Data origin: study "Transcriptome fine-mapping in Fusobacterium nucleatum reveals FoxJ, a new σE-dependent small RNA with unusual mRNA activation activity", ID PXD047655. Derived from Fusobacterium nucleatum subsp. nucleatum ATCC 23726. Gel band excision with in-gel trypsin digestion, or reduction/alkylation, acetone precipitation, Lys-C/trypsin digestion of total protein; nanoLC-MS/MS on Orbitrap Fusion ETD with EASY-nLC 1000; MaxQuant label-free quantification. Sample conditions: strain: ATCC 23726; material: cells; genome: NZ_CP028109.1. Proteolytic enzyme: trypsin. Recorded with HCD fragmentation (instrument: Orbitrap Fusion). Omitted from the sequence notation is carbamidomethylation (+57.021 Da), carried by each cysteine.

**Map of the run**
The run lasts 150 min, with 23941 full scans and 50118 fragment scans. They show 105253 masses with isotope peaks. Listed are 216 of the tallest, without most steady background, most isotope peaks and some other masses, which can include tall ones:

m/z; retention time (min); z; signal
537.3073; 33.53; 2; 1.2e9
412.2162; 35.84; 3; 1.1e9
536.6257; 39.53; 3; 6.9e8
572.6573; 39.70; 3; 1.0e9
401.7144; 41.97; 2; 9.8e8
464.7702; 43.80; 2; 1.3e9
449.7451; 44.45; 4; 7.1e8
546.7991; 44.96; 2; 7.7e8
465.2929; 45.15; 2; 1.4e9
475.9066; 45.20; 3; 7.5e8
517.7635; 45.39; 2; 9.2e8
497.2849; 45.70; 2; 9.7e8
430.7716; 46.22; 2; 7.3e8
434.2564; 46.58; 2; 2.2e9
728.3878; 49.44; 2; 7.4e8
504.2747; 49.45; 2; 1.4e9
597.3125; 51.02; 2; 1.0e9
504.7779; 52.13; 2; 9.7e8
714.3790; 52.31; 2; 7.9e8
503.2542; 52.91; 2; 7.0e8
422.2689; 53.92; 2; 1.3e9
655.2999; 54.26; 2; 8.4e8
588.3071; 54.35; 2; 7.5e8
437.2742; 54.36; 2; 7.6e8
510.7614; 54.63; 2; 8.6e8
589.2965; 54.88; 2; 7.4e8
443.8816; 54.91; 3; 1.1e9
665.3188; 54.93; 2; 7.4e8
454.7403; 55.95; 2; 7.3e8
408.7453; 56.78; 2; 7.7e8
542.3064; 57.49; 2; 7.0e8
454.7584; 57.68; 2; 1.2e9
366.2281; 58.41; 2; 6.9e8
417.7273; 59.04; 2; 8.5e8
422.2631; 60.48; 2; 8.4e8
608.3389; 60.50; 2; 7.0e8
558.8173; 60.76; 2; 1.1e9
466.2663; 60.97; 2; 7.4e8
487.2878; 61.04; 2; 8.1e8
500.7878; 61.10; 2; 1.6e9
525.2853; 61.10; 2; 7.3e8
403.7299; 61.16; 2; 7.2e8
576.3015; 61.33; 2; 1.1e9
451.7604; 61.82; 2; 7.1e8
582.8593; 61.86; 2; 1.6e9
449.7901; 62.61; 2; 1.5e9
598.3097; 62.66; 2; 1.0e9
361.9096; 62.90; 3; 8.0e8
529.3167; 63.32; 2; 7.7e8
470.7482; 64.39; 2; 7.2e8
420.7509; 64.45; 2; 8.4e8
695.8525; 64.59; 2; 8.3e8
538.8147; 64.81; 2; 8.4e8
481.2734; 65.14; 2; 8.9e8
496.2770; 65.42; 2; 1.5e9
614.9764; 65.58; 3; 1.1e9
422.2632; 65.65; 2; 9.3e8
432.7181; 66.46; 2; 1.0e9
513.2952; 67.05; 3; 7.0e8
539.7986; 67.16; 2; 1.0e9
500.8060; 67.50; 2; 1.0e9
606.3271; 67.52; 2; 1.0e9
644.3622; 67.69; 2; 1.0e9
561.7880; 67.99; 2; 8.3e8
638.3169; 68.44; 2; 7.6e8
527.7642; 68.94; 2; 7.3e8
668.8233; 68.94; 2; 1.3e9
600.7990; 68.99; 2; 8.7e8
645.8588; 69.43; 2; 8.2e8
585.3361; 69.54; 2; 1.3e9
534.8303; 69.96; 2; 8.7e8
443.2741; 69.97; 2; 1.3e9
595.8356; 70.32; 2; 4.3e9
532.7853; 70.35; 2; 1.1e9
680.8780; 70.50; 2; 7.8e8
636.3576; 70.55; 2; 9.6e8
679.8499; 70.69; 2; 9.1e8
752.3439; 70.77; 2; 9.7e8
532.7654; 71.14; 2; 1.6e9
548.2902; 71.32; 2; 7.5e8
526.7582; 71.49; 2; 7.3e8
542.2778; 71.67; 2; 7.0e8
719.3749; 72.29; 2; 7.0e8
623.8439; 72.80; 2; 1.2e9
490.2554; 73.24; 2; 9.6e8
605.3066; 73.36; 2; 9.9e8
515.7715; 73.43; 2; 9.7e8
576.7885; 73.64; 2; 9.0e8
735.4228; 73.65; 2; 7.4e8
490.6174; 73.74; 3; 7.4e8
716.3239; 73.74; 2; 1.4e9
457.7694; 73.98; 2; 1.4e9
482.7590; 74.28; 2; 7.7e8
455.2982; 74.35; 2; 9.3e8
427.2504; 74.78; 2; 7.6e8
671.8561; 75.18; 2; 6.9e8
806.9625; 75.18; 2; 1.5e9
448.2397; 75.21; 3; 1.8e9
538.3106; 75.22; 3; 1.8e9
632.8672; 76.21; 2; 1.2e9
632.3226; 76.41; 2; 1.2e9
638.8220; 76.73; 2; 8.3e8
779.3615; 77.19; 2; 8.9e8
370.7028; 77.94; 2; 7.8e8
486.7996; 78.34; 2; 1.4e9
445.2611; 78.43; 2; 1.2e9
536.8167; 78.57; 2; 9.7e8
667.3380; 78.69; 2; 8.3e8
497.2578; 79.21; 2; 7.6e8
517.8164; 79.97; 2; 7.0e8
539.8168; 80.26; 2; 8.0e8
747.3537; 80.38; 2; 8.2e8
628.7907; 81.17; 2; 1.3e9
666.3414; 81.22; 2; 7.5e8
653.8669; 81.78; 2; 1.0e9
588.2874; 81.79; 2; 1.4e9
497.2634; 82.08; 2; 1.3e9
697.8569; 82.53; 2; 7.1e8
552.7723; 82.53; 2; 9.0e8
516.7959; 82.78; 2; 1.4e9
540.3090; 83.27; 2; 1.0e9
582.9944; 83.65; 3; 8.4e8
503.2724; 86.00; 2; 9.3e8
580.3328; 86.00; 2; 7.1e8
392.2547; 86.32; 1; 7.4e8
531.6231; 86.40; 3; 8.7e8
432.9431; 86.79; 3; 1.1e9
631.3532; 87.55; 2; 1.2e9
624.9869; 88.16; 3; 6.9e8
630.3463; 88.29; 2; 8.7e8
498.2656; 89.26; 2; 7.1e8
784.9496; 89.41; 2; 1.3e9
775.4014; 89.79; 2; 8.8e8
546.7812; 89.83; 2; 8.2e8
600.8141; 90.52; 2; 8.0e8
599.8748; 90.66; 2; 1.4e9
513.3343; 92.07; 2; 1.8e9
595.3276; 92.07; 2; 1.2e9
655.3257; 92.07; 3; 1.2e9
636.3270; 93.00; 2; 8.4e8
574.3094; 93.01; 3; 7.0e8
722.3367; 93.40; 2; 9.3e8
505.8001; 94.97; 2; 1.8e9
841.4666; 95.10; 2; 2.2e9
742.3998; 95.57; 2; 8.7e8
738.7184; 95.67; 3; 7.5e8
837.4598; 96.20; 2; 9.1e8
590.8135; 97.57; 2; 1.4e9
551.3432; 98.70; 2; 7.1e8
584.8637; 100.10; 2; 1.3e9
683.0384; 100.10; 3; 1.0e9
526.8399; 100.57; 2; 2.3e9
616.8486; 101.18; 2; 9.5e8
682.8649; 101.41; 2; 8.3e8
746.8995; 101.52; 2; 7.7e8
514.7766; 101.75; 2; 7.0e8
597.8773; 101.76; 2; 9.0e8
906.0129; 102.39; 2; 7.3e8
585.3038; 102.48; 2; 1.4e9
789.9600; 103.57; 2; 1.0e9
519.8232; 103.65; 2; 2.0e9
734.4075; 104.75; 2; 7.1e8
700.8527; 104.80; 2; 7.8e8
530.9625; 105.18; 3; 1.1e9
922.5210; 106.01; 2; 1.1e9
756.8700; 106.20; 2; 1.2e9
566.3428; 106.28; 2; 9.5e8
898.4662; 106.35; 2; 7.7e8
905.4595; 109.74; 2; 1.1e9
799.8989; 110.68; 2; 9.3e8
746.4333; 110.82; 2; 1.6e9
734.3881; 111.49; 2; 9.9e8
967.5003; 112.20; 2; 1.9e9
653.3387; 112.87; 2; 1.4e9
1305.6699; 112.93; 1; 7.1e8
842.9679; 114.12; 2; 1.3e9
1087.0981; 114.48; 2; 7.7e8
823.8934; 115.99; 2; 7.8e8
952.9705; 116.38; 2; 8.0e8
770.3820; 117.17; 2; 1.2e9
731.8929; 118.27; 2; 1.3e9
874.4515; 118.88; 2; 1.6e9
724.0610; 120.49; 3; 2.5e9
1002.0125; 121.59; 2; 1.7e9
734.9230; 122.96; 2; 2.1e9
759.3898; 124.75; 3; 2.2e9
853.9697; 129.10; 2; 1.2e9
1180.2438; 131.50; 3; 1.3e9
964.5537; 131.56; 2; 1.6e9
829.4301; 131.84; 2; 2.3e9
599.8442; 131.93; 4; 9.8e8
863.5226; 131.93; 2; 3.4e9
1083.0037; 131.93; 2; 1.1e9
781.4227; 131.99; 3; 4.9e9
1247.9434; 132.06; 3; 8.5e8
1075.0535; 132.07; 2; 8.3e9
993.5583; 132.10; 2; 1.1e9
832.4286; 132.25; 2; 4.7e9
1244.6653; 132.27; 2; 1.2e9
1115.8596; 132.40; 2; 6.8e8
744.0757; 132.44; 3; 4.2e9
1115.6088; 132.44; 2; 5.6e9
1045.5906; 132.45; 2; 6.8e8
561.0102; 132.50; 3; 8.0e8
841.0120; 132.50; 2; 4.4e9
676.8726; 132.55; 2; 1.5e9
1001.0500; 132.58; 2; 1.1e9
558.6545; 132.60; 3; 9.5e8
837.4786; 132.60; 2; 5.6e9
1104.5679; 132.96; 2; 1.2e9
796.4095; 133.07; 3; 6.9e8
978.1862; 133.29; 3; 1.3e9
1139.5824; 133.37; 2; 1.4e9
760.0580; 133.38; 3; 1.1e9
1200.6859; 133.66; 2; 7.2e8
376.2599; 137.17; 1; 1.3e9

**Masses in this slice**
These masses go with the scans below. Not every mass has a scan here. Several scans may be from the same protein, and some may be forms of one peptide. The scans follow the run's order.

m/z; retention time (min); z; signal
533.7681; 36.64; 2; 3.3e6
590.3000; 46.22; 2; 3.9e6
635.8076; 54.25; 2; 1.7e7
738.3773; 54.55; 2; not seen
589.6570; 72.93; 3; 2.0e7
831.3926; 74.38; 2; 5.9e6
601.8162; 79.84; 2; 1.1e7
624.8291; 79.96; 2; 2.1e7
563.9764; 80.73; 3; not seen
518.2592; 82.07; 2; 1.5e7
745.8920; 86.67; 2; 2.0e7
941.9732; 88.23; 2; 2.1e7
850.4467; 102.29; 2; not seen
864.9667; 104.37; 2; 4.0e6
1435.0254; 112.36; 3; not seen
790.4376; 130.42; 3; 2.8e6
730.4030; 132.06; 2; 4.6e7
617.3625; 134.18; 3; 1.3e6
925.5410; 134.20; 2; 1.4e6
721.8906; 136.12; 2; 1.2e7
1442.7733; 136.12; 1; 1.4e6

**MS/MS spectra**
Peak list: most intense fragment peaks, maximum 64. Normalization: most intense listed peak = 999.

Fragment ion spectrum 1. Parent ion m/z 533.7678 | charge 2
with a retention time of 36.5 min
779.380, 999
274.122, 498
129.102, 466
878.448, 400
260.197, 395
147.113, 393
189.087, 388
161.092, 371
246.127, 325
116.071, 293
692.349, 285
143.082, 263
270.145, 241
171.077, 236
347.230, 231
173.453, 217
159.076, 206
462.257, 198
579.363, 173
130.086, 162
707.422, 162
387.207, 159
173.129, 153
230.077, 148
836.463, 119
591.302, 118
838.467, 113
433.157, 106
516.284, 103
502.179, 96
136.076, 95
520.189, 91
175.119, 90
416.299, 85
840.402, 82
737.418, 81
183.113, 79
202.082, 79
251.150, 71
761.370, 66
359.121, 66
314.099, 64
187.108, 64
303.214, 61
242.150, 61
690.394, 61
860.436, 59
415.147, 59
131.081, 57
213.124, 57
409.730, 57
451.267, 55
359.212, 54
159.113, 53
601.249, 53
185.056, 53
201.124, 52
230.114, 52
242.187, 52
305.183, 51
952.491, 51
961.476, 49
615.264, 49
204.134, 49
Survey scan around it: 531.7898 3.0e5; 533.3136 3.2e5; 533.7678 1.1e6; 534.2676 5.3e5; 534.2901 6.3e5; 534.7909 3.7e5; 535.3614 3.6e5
Suggested sequence: STVSTEDSIK [0.99]
From: inorganic diphosphatase (HMPREF0397_1038, D5RCV3)
Fragment annotation: y7 (779.380), y1-H2O (129.102), y8 (878.448), y2 (260.197), y1 (147.113), b2 (189.087), a2 (161.092), y6 (692.349), b3-H2O (270.145), b2-H2O (171.077), y3 (347.230), y4 (462.257), y1-NH3 (130.086), int. TV-CO (173.129), y5 (591.302), int. STED (433.157), int. TV-H2O (183.113), y7-H2O (761.370), int. VS (187.108), y8-H2O (860.436), int. VS-CO (159.113), int. TV (201.124), y2-H2O (242.187), y9-H2O (961.476)

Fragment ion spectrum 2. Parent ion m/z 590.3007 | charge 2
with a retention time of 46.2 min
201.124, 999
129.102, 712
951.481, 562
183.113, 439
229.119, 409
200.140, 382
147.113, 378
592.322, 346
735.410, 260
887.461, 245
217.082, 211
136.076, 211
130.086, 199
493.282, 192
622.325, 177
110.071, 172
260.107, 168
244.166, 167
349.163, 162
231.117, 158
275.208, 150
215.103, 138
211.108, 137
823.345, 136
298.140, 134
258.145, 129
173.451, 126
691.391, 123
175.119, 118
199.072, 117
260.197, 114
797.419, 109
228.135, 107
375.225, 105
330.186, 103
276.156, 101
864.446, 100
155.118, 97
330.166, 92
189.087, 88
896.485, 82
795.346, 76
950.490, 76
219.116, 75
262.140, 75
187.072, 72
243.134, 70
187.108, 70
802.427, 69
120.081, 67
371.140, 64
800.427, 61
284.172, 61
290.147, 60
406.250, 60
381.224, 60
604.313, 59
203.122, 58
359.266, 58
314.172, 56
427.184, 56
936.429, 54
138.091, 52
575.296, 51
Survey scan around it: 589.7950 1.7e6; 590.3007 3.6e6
Suggested sequence: EVSELESMKK [0.99]
From: inorganic diphosphatase (HMPREF0397_1038, D5RCV3)
Fragment annotation: a2 (201.124), y1-H2O (129.102), y8 (951.481), b2 (229.119), y1 (147.113), y6 (735.410), y1-NH3 (130.086), y4 (493.282), y5 (622.325), y2 (275.208), b2-H2O (211.108), b3-H2O (298.140), y7 (864.446), int. SEL (330.166), y3 (406.250), y5-H2O (604.313), b4-H2O (427.184)

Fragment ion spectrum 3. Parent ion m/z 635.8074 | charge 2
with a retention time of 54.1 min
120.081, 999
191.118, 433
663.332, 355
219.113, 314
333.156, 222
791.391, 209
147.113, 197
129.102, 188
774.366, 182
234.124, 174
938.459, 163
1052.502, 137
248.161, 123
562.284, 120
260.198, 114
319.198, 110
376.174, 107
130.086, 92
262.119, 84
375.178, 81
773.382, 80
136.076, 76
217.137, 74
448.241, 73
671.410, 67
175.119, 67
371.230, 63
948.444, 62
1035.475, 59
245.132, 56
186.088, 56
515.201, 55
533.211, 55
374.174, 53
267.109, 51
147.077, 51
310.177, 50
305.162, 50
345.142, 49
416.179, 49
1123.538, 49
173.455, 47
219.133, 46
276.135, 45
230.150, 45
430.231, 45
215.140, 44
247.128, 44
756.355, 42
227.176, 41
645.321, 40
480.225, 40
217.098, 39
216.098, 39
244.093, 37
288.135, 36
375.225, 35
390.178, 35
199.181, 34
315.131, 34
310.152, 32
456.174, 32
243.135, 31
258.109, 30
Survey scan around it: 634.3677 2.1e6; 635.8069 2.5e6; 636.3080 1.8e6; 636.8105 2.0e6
Suggested sequence: FANFQTNEATK [0.99]
From: inorganic diphosphatase (HMPREF0397_1038, D5RCV3)
Fragment annotation: imm(F) (120.081), a2 (191.118), y6 (663.332), b2 (219.113), b3 (333.156), y7 (791.391), y1 (147.113), y1-H2O (129.102), y7-NH3 (774.366), int. NF-CO (234.124), y8 (938.459), y9 (1052.502), y2 (248.161), y5 (562.284), y3 (319.198), y1-NH3 (130.086), int. NF (262.119), y7-H2O (773.382), y4 (448.241), y9-NH3 (1035.475), int. AN (186.088), a3 (305.162), int. TNE (345.142), int. TNEA (416.179), y10 (1123.538), int. FQ (276.135), y2-H2O (230.150), y4-H2O (430.231), y6-H2O (645.321), b4 (480.225), int. TN (216.098), int. NE (244.093), int. NFQ (390.178), int. NEA (315.131)

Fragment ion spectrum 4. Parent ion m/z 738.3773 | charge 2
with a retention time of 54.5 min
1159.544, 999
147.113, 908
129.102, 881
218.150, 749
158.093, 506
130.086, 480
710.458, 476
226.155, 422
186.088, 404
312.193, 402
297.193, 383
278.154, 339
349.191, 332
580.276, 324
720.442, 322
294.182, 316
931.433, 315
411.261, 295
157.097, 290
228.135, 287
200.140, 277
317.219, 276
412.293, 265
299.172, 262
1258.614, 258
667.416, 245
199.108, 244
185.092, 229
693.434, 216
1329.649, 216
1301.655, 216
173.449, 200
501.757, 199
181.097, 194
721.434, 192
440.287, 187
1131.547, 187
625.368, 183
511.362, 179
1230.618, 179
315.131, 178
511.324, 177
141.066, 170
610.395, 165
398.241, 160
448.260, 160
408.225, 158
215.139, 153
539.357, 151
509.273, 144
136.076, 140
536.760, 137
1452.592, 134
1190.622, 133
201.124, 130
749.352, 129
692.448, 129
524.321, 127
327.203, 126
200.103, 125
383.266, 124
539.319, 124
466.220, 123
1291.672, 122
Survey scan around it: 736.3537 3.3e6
Suggested sequence: SPTCTLRDVEVAK [0.99]
From: inorganic diphosphatase (HMPREF0397_1038, D5RCV3)
Fragment annotation: b10 (1159.544), y1 (147.113), y1-H2O (129.102), y2 (218.150), y1-NH3 (130.086), b10²⁺ (580.276), b8 (931.433), a2 (157.097), y2-H2O (200.140), y3 (317.219), b11 (1258.614), b2 (185.092), b12 (1329.649), a12 (1301.655), a10 (1131.547), a11 (1230.618), y10 (1190.622), y2-NH3 (201.124), b8²⁺ (466.220), y11 (1291.672)

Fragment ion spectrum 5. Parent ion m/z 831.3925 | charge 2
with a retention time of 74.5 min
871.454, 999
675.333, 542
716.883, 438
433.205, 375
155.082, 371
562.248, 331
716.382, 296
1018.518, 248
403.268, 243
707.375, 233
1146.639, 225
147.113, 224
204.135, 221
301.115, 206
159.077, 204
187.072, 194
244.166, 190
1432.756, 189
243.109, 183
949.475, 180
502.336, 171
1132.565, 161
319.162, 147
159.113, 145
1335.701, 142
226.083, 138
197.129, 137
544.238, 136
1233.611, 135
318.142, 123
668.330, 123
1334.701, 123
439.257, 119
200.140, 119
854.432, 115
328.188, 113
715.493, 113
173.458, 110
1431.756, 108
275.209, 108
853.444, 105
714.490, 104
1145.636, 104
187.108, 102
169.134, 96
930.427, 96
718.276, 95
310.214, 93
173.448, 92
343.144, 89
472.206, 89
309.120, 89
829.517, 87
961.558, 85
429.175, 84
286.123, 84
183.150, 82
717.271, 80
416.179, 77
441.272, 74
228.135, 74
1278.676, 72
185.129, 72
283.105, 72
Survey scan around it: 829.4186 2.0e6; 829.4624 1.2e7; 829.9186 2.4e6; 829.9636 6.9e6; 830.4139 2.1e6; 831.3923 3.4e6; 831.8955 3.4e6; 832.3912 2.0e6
Suggested sequence: DANQTNFPVLENDGK [0.99]
From: inorganic diphosphatase (HMPREF0397_1038, D5RCV3)
Fragment annotation: y8 (871.454), y6 (675.333), y4 (433.205), y5 (562.248), y9 (1018.518), y1 (147.113), y2 (204.135), b3 (301.115), a2 (159.077), b2 (187.072), int. NQ (243.109), y10 (1132.565), y3 (319.162), int. PV (197.129), y5-H2O (544.238), y11 (1233.611), int. PVLEND (668.330), int. PVLE (439.257), y8-NH3 (854.432), y8-H2O (853.444), y2-NH3 (187.108), int. PV-CO (169.134), int. PVL (310.214), int. LEND (472.206), b4 (429.175), y4-NH3 (416.179), b3-H2O (283.105)

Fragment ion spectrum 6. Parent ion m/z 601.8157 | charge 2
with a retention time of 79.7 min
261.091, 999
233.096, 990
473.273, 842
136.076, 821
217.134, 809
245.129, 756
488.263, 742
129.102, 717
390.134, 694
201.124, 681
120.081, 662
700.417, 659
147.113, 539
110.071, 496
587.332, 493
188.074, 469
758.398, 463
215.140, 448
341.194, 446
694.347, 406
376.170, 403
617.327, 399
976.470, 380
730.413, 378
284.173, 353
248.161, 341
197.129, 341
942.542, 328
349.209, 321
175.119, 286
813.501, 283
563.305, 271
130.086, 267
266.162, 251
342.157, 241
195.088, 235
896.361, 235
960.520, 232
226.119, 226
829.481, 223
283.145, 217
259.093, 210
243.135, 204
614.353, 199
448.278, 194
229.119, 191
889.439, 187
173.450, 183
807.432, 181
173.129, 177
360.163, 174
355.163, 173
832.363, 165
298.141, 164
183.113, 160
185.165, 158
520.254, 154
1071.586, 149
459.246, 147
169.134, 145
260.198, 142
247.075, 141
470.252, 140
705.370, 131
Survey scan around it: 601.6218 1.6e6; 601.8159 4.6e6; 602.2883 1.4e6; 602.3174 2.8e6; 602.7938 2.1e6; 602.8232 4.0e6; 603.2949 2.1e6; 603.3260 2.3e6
Suggested sequence: MEEILVFGHK [0.99]
From: inorganic diphosphatase (HMPREF0397_1038, D5RCV3)
Fragment annotation: b2 (261.091), a2 (233.096), y4 (488.263), y1-H2O (129.102), b3 (390.134), imm(F) (120.081), y6 (700.417), y1 (147.113), imm(H) (110.071), y5 (587.332), y3 (341.194), y2 (284.173), y8 (942.542), y7 (813.501), y1-NH3 (130.086), y2-H2O (266.162), int. FGH (342.157), y9 (1071.586), y4-H2O (470.252)

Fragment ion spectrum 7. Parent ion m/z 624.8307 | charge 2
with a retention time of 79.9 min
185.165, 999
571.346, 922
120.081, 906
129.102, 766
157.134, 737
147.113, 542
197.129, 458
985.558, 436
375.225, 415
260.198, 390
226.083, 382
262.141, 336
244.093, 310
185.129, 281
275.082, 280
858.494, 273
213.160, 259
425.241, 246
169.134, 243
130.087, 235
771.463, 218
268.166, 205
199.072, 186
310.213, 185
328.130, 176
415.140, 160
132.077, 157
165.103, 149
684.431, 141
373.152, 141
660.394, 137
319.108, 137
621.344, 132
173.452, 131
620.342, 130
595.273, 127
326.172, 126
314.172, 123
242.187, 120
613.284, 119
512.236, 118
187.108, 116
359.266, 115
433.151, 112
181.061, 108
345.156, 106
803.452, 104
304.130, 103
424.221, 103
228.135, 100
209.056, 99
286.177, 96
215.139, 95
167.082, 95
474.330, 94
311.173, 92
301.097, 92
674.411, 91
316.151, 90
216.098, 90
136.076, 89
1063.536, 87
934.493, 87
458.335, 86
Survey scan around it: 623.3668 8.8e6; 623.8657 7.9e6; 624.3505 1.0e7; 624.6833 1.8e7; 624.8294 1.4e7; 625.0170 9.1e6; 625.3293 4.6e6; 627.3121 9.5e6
Suggested sequence: ENFSSLPVIDK [0.99]
From: inorganic diphosphatase (HMPREF0397_1038, D5RCV3)
Fragment annotation: y5 (571.346), imm(F) (120.081), y1-H2O (129.102), y1 (147.113), y3 (375.225), b2-H2O (226.083), y2 (262.141), b2 (244.093), y8 (858.494), int. PVID (425.241), y1-NH3 (130.087), y7 (771.463), int. LPV (310.213), y6 (684.431), b3-H2O (373.152), y5²⁺ (286.177), a2 (216.098)

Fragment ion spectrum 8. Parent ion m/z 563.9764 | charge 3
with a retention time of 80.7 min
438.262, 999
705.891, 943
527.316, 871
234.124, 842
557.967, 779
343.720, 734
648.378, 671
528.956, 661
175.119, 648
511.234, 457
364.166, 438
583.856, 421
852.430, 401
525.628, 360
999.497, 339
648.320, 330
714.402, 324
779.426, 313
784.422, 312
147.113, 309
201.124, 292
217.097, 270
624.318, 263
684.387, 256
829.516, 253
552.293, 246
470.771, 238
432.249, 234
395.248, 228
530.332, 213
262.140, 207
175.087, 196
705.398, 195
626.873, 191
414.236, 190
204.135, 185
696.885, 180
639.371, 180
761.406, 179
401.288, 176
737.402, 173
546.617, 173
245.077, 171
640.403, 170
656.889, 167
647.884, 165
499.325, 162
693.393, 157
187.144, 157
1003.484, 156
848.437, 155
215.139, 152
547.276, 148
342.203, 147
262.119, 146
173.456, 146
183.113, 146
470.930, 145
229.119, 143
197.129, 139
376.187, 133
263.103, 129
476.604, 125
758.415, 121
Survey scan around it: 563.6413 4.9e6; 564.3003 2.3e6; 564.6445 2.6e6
Suggested sequence: KGDIIITTSLTDGIDK [0.90]
From: inorganic diphosphatase (HMPREF0397_1038, D5RCV3)
Fragment annotation: b14-H2O²⁺ (705.891), b5 (527.316), y6 (648.320), y1 (147.113), y4 (432.249), y2 (262.140), b4 (414.236), y7 (761.406), b6 (640.403), a5 (499.325), y8 (848.437), y5 (547.276), int. DII (342.203)

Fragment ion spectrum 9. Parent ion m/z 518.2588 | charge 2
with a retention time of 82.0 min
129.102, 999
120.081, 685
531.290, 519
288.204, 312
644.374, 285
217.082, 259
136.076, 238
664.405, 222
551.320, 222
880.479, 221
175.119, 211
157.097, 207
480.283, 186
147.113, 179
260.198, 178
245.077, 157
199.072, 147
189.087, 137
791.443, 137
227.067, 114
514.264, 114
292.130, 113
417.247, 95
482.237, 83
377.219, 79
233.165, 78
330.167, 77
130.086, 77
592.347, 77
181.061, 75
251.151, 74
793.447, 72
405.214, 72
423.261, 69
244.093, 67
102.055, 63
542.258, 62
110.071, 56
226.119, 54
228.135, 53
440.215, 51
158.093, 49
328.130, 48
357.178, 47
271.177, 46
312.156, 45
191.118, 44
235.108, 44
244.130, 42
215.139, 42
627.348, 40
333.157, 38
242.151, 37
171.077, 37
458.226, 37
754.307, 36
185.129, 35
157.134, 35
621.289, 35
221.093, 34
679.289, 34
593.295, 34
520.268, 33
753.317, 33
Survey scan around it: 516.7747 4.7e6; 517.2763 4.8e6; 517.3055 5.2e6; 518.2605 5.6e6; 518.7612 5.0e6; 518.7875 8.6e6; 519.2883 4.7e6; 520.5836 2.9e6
Suggested sequence: EDFLNEIR [0.99]
From: inorganic diphosphatase (HMPREF0397_1038, D5RCV3)
Fragment annotation: imm(F) (120.081), y4 (531.290), y2 (288.204), y5 (644.374), a2 (217.082), y1 (175.119), b2 (245.077), y6 (791.443), b2-H2O (227.067), y4-NH3 (514.264), y3 (417.247), a1 (102.055), y1-NH3 (158.093), int. LNE (357.178), y2-NH3 (271.177), y5-NH3 (627.348)

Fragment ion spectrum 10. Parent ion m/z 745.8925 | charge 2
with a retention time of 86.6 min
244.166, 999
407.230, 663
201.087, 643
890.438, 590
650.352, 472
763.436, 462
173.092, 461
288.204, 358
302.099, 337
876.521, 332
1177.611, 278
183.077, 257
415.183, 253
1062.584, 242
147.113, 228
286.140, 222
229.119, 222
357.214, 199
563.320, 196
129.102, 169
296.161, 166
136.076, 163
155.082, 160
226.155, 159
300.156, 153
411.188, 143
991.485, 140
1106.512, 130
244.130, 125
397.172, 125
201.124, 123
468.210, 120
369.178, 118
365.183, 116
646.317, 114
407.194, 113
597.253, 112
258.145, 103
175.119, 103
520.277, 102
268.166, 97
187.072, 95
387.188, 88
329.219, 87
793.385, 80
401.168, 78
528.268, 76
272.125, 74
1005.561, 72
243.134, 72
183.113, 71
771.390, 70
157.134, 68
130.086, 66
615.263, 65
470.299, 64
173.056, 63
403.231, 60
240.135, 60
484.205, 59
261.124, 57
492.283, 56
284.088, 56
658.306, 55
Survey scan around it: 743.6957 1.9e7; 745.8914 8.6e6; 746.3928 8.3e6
Suggested sequence: EALDGEIISGVYPK [0.99]
From: inorganic diphosphatase (HMPREF0397_1038, D5RCV3)
Fragment annotation: y2 (244.166), y3 (407.230), b2 (201.087), y6 (650.352), y7 (763.436), a2 (173.092), int. DGE (302.099), y8 (876.521), y11 (1177.611), b2-H2O (183.077), int. LDGE (415.183), y10 (1062.584), y1 (147.113), int. LDG (286.140), int. LD (229.119), int. ISGV (357.214), y5 (563.320), y1-H2O (129.102), b3-H2O (296.161), imm(Y) (136.076), y2-H2O (226.155), int. ALD (300.156), b4-H2O (411.188), int. SGV (244.130), int. IS (201.124), b5-H2O (468.210), int. SGVY (407.194), b6-H2O (597.253), int. ISG (258.145), int. GE (187.072), y9 (1005.561), int. EI (243.134), int. IS-H2O (183.113), y1-NH3 (130.086), b6 (615.263), int. DG (173.056), int. ISG-H2O (240.135), int. YP (261.124), int. DGE-H2O (284.088)

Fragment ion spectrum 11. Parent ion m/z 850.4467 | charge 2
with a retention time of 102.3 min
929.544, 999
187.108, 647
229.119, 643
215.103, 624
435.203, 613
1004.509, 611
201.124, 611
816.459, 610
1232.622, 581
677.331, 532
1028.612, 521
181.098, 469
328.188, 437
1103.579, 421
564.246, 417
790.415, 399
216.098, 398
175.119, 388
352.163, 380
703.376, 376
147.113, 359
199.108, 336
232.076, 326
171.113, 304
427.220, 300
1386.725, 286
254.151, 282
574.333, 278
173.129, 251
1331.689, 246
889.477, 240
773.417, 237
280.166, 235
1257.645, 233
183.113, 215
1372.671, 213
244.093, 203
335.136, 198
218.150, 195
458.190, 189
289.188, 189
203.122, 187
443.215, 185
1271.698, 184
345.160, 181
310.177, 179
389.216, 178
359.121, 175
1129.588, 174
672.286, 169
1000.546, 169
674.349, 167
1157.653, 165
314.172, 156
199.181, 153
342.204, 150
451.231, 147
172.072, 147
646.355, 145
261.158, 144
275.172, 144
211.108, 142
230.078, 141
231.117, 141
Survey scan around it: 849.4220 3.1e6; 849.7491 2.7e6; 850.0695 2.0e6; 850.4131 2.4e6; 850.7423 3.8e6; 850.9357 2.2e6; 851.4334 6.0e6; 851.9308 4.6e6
Suggested sequence: DVVDNEVLLENVVSR [0.99]
From: inorganic diphosphatase (HMPREF0397_1038, D5RCV3)
Fragment annotation: y8 (929.544), a2 (187.108), b2 (215.103), y7 (816.459), y9 (1028.612), y1 (175.119), y6 (703.376), y12 (1386.725), y5 (574.333), int. VDNE (458.190), y11 (1271.698), int. DNE (359.121), b6 (672.286), y10 (1157.653), b3 (314.172), int. EVL (342.204)

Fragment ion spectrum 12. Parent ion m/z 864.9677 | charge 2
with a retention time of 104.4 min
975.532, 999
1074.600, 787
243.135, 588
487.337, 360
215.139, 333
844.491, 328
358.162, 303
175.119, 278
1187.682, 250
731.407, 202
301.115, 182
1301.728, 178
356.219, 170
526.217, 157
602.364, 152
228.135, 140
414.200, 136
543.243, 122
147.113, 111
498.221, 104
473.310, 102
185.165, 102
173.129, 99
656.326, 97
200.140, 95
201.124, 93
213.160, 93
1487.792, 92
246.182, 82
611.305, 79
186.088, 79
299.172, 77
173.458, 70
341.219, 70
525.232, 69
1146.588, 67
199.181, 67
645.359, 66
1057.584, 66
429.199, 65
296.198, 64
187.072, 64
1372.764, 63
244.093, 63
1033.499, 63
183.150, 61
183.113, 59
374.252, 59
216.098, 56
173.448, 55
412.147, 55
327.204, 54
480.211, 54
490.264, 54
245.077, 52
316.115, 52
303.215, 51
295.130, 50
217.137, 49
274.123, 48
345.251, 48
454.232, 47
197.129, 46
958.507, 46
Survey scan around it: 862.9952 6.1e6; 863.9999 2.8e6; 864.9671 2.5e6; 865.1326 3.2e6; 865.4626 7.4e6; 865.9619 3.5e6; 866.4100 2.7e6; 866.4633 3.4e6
Suggested sequence: LELVQLMEQGDQVVK [0.99]
From: Autotransporter domain-containing protein (CJ209_06830, A0A2N6THV4)
Fragment annotation: b2 (243.135), a2 (215.139), b3 (356.219), y1 (147.113), y4 (473.310), y2 (246.182), y10 (1146.588), y6 (645.359), y9 (1033.499), y3 (345.251)
Apparently also in the isolation window: LEDANLVMIEDLAKR (2+, m/z 865.47): y1 (175.119), y2 (303.215), b3 (358.162), y3 (374.252), b4 (429.199), y4 (487.337), b5 (543.243), y5 (602.364), b6 (656.326), y6 (731.407), y7 (844.491), y8 (975.532), y9 (1074.600), y10 (1187.682), y11 (1301.728), y12 (1372.764), y13 (1487.792)

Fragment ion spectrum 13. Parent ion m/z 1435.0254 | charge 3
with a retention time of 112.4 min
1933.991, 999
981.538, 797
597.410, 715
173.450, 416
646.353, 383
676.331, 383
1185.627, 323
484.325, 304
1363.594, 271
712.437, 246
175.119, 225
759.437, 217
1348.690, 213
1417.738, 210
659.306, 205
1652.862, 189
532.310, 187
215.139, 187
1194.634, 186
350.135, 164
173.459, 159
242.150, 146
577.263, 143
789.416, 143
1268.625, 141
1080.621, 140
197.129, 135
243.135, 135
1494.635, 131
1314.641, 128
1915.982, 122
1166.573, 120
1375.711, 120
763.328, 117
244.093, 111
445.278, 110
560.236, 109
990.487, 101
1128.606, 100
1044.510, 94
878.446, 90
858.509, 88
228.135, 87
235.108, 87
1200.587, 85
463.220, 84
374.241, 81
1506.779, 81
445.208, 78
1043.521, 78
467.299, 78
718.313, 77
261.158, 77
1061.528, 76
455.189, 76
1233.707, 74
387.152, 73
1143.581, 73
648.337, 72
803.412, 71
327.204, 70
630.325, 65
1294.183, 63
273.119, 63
Suggested sequence: EKELFNKLNGIGNNEATLFYQATDEMMGHQYANVQQR with an M+1 precursor [0.40] or EKELFNKLN[+0.9840]GIGNNEATLFYQATDEMMGHQYANVQQR [0.10] or another sequence or form [0.50]
From: Autotransporter domain-containing protein (CJ209_06830, A0A2N6THV4), if the peptide is right
Fragment annotation for the leading candidate: y1 (175.119), y7 (878.446), y10 (1200.587), y9 (1143.581), b5-NH3 (630.325)

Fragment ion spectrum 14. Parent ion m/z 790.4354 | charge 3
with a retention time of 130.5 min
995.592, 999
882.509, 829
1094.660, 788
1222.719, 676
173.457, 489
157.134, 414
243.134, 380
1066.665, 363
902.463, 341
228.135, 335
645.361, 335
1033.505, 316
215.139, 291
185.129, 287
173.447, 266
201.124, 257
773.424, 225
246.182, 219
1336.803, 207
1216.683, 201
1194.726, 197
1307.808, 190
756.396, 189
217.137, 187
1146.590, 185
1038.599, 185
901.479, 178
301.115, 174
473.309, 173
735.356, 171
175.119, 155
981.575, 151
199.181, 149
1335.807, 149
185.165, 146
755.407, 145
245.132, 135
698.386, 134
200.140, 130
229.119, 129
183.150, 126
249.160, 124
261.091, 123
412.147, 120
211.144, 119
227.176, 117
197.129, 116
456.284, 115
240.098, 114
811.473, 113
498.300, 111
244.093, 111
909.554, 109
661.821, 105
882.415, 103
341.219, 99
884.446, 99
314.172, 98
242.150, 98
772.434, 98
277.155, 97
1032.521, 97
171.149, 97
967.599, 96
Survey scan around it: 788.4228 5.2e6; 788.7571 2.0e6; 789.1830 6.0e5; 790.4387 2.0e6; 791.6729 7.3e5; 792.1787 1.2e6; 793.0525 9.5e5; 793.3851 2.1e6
Suggested sequence: GLEGLRLELIQLMEQGDQVVK with an M+1 precursor [0.90]
From: Autotransporter domain-containing protein (HMPREF0397_1414, D5RDX9)
Fragment annotation: b10 (1094.660), b11 (1222.719), a10 (1066.665), y8 (902.463), y6 (645.361), y9 (1033.505), y7 (773.424), y2 (246.182), b12+i (1336.803), a11 (1194.726), a12 (1307.808), y7-NH3 (756.396), y10 (1146.590), int. QGD (301.115), y4 (473.309), b9 (981.575), b12 (1335.807), y7-H2O (755.407), y4-NH3 (456.284), y8-H2O (884.446)

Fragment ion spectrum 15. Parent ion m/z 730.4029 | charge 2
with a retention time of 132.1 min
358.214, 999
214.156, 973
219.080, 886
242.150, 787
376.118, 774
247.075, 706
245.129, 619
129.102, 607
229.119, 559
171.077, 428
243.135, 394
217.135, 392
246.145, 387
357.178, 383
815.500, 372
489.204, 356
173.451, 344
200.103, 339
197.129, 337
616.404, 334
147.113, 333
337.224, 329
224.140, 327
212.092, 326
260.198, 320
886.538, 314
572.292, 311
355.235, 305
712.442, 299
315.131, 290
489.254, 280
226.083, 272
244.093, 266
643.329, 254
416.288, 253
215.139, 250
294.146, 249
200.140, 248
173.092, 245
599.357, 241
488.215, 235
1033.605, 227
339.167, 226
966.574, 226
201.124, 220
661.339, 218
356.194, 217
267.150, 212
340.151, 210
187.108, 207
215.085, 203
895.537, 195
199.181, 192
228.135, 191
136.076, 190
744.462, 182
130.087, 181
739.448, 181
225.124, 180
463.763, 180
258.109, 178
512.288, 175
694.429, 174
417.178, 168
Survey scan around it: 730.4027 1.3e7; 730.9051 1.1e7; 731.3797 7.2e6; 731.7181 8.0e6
Suggested sequence: QIIPFLMTAAQNI [0.90]
From: inorganic diphosphatase (HMPREF0397_1038, D5RCV3)
Fragment annotation: int. IPF (358.214), a2 (214.156), b2 (242.150), y2-NH3 (229.119), y2 (246.145), y3-NH3 (357.178), b3-H2O (337.224), b2-H2O (224.140), b3 (355.235), b6 (712.442), int. PFLM (489.254), b5 (599.357), int. PFLMTA (661.339), y3-H2O (356.194), y2-H2O (228.135), b2-NH3 (225.124), b6-H2O (694.429)
Apparently also in the isolation window: DMELIELNEAFAAQSLGVIK (3+, m/z 731.05): y1 (147.113), b2 (247.075), y2 (260.198), b3 (376.118), y4 (416.288), b4 (489.204), y6 (616.404), y7 (744.462), y8 (815.500), y9 (886.538), y10 (1033.605)

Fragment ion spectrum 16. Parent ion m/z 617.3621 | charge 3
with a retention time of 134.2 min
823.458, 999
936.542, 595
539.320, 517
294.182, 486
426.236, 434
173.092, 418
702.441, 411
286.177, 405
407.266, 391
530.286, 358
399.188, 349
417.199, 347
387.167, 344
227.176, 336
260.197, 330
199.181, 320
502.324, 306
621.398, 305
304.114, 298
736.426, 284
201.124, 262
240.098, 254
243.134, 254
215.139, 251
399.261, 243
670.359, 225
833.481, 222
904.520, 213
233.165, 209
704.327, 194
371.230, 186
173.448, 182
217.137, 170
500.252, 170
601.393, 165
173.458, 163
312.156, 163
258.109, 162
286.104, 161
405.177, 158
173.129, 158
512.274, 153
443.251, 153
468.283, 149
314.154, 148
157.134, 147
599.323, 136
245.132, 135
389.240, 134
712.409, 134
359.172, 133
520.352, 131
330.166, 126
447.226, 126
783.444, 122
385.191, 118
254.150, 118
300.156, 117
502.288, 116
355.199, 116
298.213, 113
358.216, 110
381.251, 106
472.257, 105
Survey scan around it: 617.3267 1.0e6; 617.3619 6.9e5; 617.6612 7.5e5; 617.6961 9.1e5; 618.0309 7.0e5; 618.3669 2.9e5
Suggested sequence: TALLMLSAILSDTLLFK [0.99]
From: inorganic diphosphatase (HMPREF0397_1038, D5RCV3)
Fragment annotation: y7 (823.458), y8 (936.542), y2 (294.182), b2 (173.092), b3 (286.177), y3 (407.266), int. LSDT (417.199), y5 (621.398), int. SDT (304.114), y6 (736.426), b4 (399.261), int. DTL-H2O (312.156), int. SDT-H2O (286.104), int. DTLL (443.251), b7-H2O (712.409), y4 (520.352), int. DTL (330.166), b8-H2O (783.444), int. ALL (298.213), int. LLM (358.216), b4-H2O (381.251)
Apparently also in the isolation window: EQFIADLEAMTVLELK (3+, m/z 617.33): b2 (258.109), y2 (260.197), y3 (389.240), b3 (405.177), y4 (502.324), y5 (601.393), y6 (702.441), b6 (704.327), y7 (833.481), y8 (904.520)

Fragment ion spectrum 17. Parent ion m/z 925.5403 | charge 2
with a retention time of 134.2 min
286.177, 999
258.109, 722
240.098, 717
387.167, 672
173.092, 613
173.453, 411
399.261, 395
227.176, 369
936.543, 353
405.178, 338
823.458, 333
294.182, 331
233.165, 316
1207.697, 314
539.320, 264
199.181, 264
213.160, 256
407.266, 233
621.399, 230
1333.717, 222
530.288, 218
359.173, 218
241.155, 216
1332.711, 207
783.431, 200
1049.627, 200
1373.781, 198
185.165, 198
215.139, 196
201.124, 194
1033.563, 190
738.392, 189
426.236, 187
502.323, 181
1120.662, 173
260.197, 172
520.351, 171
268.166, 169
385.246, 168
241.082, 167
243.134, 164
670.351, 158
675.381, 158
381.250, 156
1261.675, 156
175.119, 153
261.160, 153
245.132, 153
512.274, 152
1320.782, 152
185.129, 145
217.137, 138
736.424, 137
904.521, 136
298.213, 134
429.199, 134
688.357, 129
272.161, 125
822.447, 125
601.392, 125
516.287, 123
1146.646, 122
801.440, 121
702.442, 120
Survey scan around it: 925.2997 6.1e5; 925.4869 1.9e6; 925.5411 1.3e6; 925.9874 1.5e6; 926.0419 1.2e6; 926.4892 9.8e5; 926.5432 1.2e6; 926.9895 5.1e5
Same neutral mass as scan 16, in a different charge state and at about the same time. Shared peaks include that scan's b4, y2, y3, y4, y5, y6, y7 and y8.
Suggested sequence: TALLMLSAILSDTLLFK [0.99]
From: inorganic diphosphatase (HMPREF0397_1038, D5RCV3)
Fragment annotation: b3 (286.177), b2 (173.092), b4 (399.261), y8 (936.543), y7 (823.458), y2 (294.182), y11 (1207.697), y3 (407.266), y5 (621.399), y9 (1049.627), y10 (1120.662), y4 (520.351), b3-H2O (268.166), int. LSAI (385.246), b4-H2O (381.250), y12 (1320.782), y6 (736.424), int. ALL (298.213), int. LSA (272.161)
Apparently also in the isolation window: EQFIADLEAMTVLELK (2+, m/z 925.49): b2 (258.109), y2 (260.197), b3 (405.178), y4 (502.323), y5 (601.392), y6 (702.442), y8 (904.521), y9 (1033.563), y10 (1146.646), y11 (1261.675), y12 (1332.711)

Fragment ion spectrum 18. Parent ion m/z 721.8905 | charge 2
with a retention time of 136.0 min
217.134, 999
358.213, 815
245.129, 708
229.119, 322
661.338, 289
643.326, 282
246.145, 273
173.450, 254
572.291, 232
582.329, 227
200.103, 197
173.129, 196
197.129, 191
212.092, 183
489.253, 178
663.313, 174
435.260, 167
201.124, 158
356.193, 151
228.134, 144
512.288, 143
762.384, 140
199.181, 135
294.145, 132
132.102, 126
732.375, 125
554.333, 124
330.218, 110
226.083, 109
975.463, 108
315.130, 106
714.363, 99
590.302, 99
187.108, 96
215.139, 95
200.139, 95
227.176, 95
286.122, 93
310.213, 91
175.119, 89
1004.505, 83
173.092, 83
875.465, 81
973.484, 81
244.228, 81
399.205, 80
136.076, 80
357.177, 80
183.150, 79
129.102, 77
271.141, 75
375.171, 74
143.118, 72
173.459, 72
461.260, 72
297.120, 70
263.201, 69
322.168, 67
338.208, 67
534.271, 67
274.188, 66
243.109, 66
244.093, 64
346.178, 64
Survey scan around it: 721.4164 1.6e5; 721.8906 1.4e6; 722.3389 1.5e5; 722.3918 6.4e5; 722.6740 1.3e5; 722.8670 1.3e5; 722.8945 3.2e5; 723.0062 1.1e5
Compared with scan 15, the neutral mass is about 17.02 Da lighter. The peaks in common include scan 15's y2. Moved by the same mass: scan 15's b3 to 338.208, b5 to 582.329.
Suggested sequence: [-17.0265]-QIIPFLMTAAQNI [0.90]
From: inorganic diphosphatase (HMPREF0397_1038, D5RCV3)
Fragment annotation: y2-NH3 (229.119), y2 (246.145), b5 (582.329), a2 (197.129), b4 (435.260), y3-H2O (356.193), y2-H2O (228.134), y1 (132.102), a5 (554.333), a3 (310.213), y3-NH3 (357.177), b3 (338.208)
Apparently also in the isolation window: SDMVEDEELLELVEMEVR (3+, m/z 722.34): y1 (175.119), y2 (274.188), y4 (534.271), y5 (663.313), y6 (762.384), y7 (875.465), y8 (1004.505)

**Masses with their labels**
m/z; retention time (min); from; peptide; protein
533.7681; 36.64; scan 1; STVSTEDSIK; inorganic diphosphatase (D5RCV3)
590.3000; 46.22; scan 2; EVSELESMKK; inorganic diphosphatase (D5RCV3)
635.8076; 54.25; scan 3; FANFQTNEATK; inorganic diphosphatase (D5RCV3)
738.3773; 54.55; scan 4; SPTCTLRDVEVAK; inorganic diphosphatase (D5RCV3)
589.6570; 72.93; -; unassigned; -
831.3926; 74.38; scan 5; DANQTNFPVLENDGK; inorganic diphosphatase (D5RCV3)
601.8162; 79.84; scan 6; MEEILVFGHK; inorganic diphosphatase (D5RCV3)
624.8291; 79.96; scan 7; ENFSSLPVIDK; inorganic diphosphatase (D5RCV3)
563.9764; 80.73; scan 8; KGDIIITTSLTDGIDK; inorganic diphosphatase (D5RCV3)
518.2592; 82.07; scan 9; EDFLNEIR; inorganic diphosphatase (D5RCV3)
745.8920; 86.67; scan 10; EALDGEIISGVYPK; inorganic diphosphatase (D5RCV3)
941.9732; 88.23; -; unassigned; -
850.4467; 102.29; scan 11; DVVDNEVLLENVVSR; inorganic diphosphatase (D5RCV3)
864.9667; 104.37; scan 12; LELVQLMEQGDQVVK; Autotransporter domain-containing protein (A0A2N6THV4)
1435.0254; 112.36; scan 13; EKELFNKLNGIGNNEATLFYQATDEMMGHQYANVQQR with an M+1 precursor (only a guess); Autotransporter domain-containing protein (A0A2N6THV4), if the peptide is right
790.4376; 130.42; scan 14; GLEGLRLELIQLMEQGDQVVK with an M+1 precursor; Autotransporter domain-containing protein (D5RDX9)
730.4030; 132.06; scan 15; QIIPFLMTAAQNI; inorganic diphosphatase (D5RCV3)
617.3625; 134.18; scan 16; TALLMLSAILSDTLLFK; inorganic diphosphatase (D5RCV3)
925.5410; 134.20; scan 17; TALLMLSAILSDTLLFK; inorganic diphosphatase (D5RCV3)
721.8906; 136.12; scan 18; [-17.0265]-QIIPFLMTAAQNI; inorganic diphosphatase (D5RCV3)
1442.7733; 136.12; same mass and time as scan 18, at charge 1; [-17.0265]-QIIPFLMTAAQNI; inorganic diphosphatase (D5RCV3)

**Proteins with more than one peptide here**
- Scans 1, 2, 3, 4, 5, 6, 7, 8, 9, 10, 11, 15, 16, 17 and 18: 13 peptides of inorganic diphosphatase (HMPREF0397_1038, D5RCV3). These scans cover residues 7-16, 83-92, 101-111, 149-162, 171-195, 260-267, 272-286, 333-343, 371-400, 515-529 and 532-544 of its 544 residues.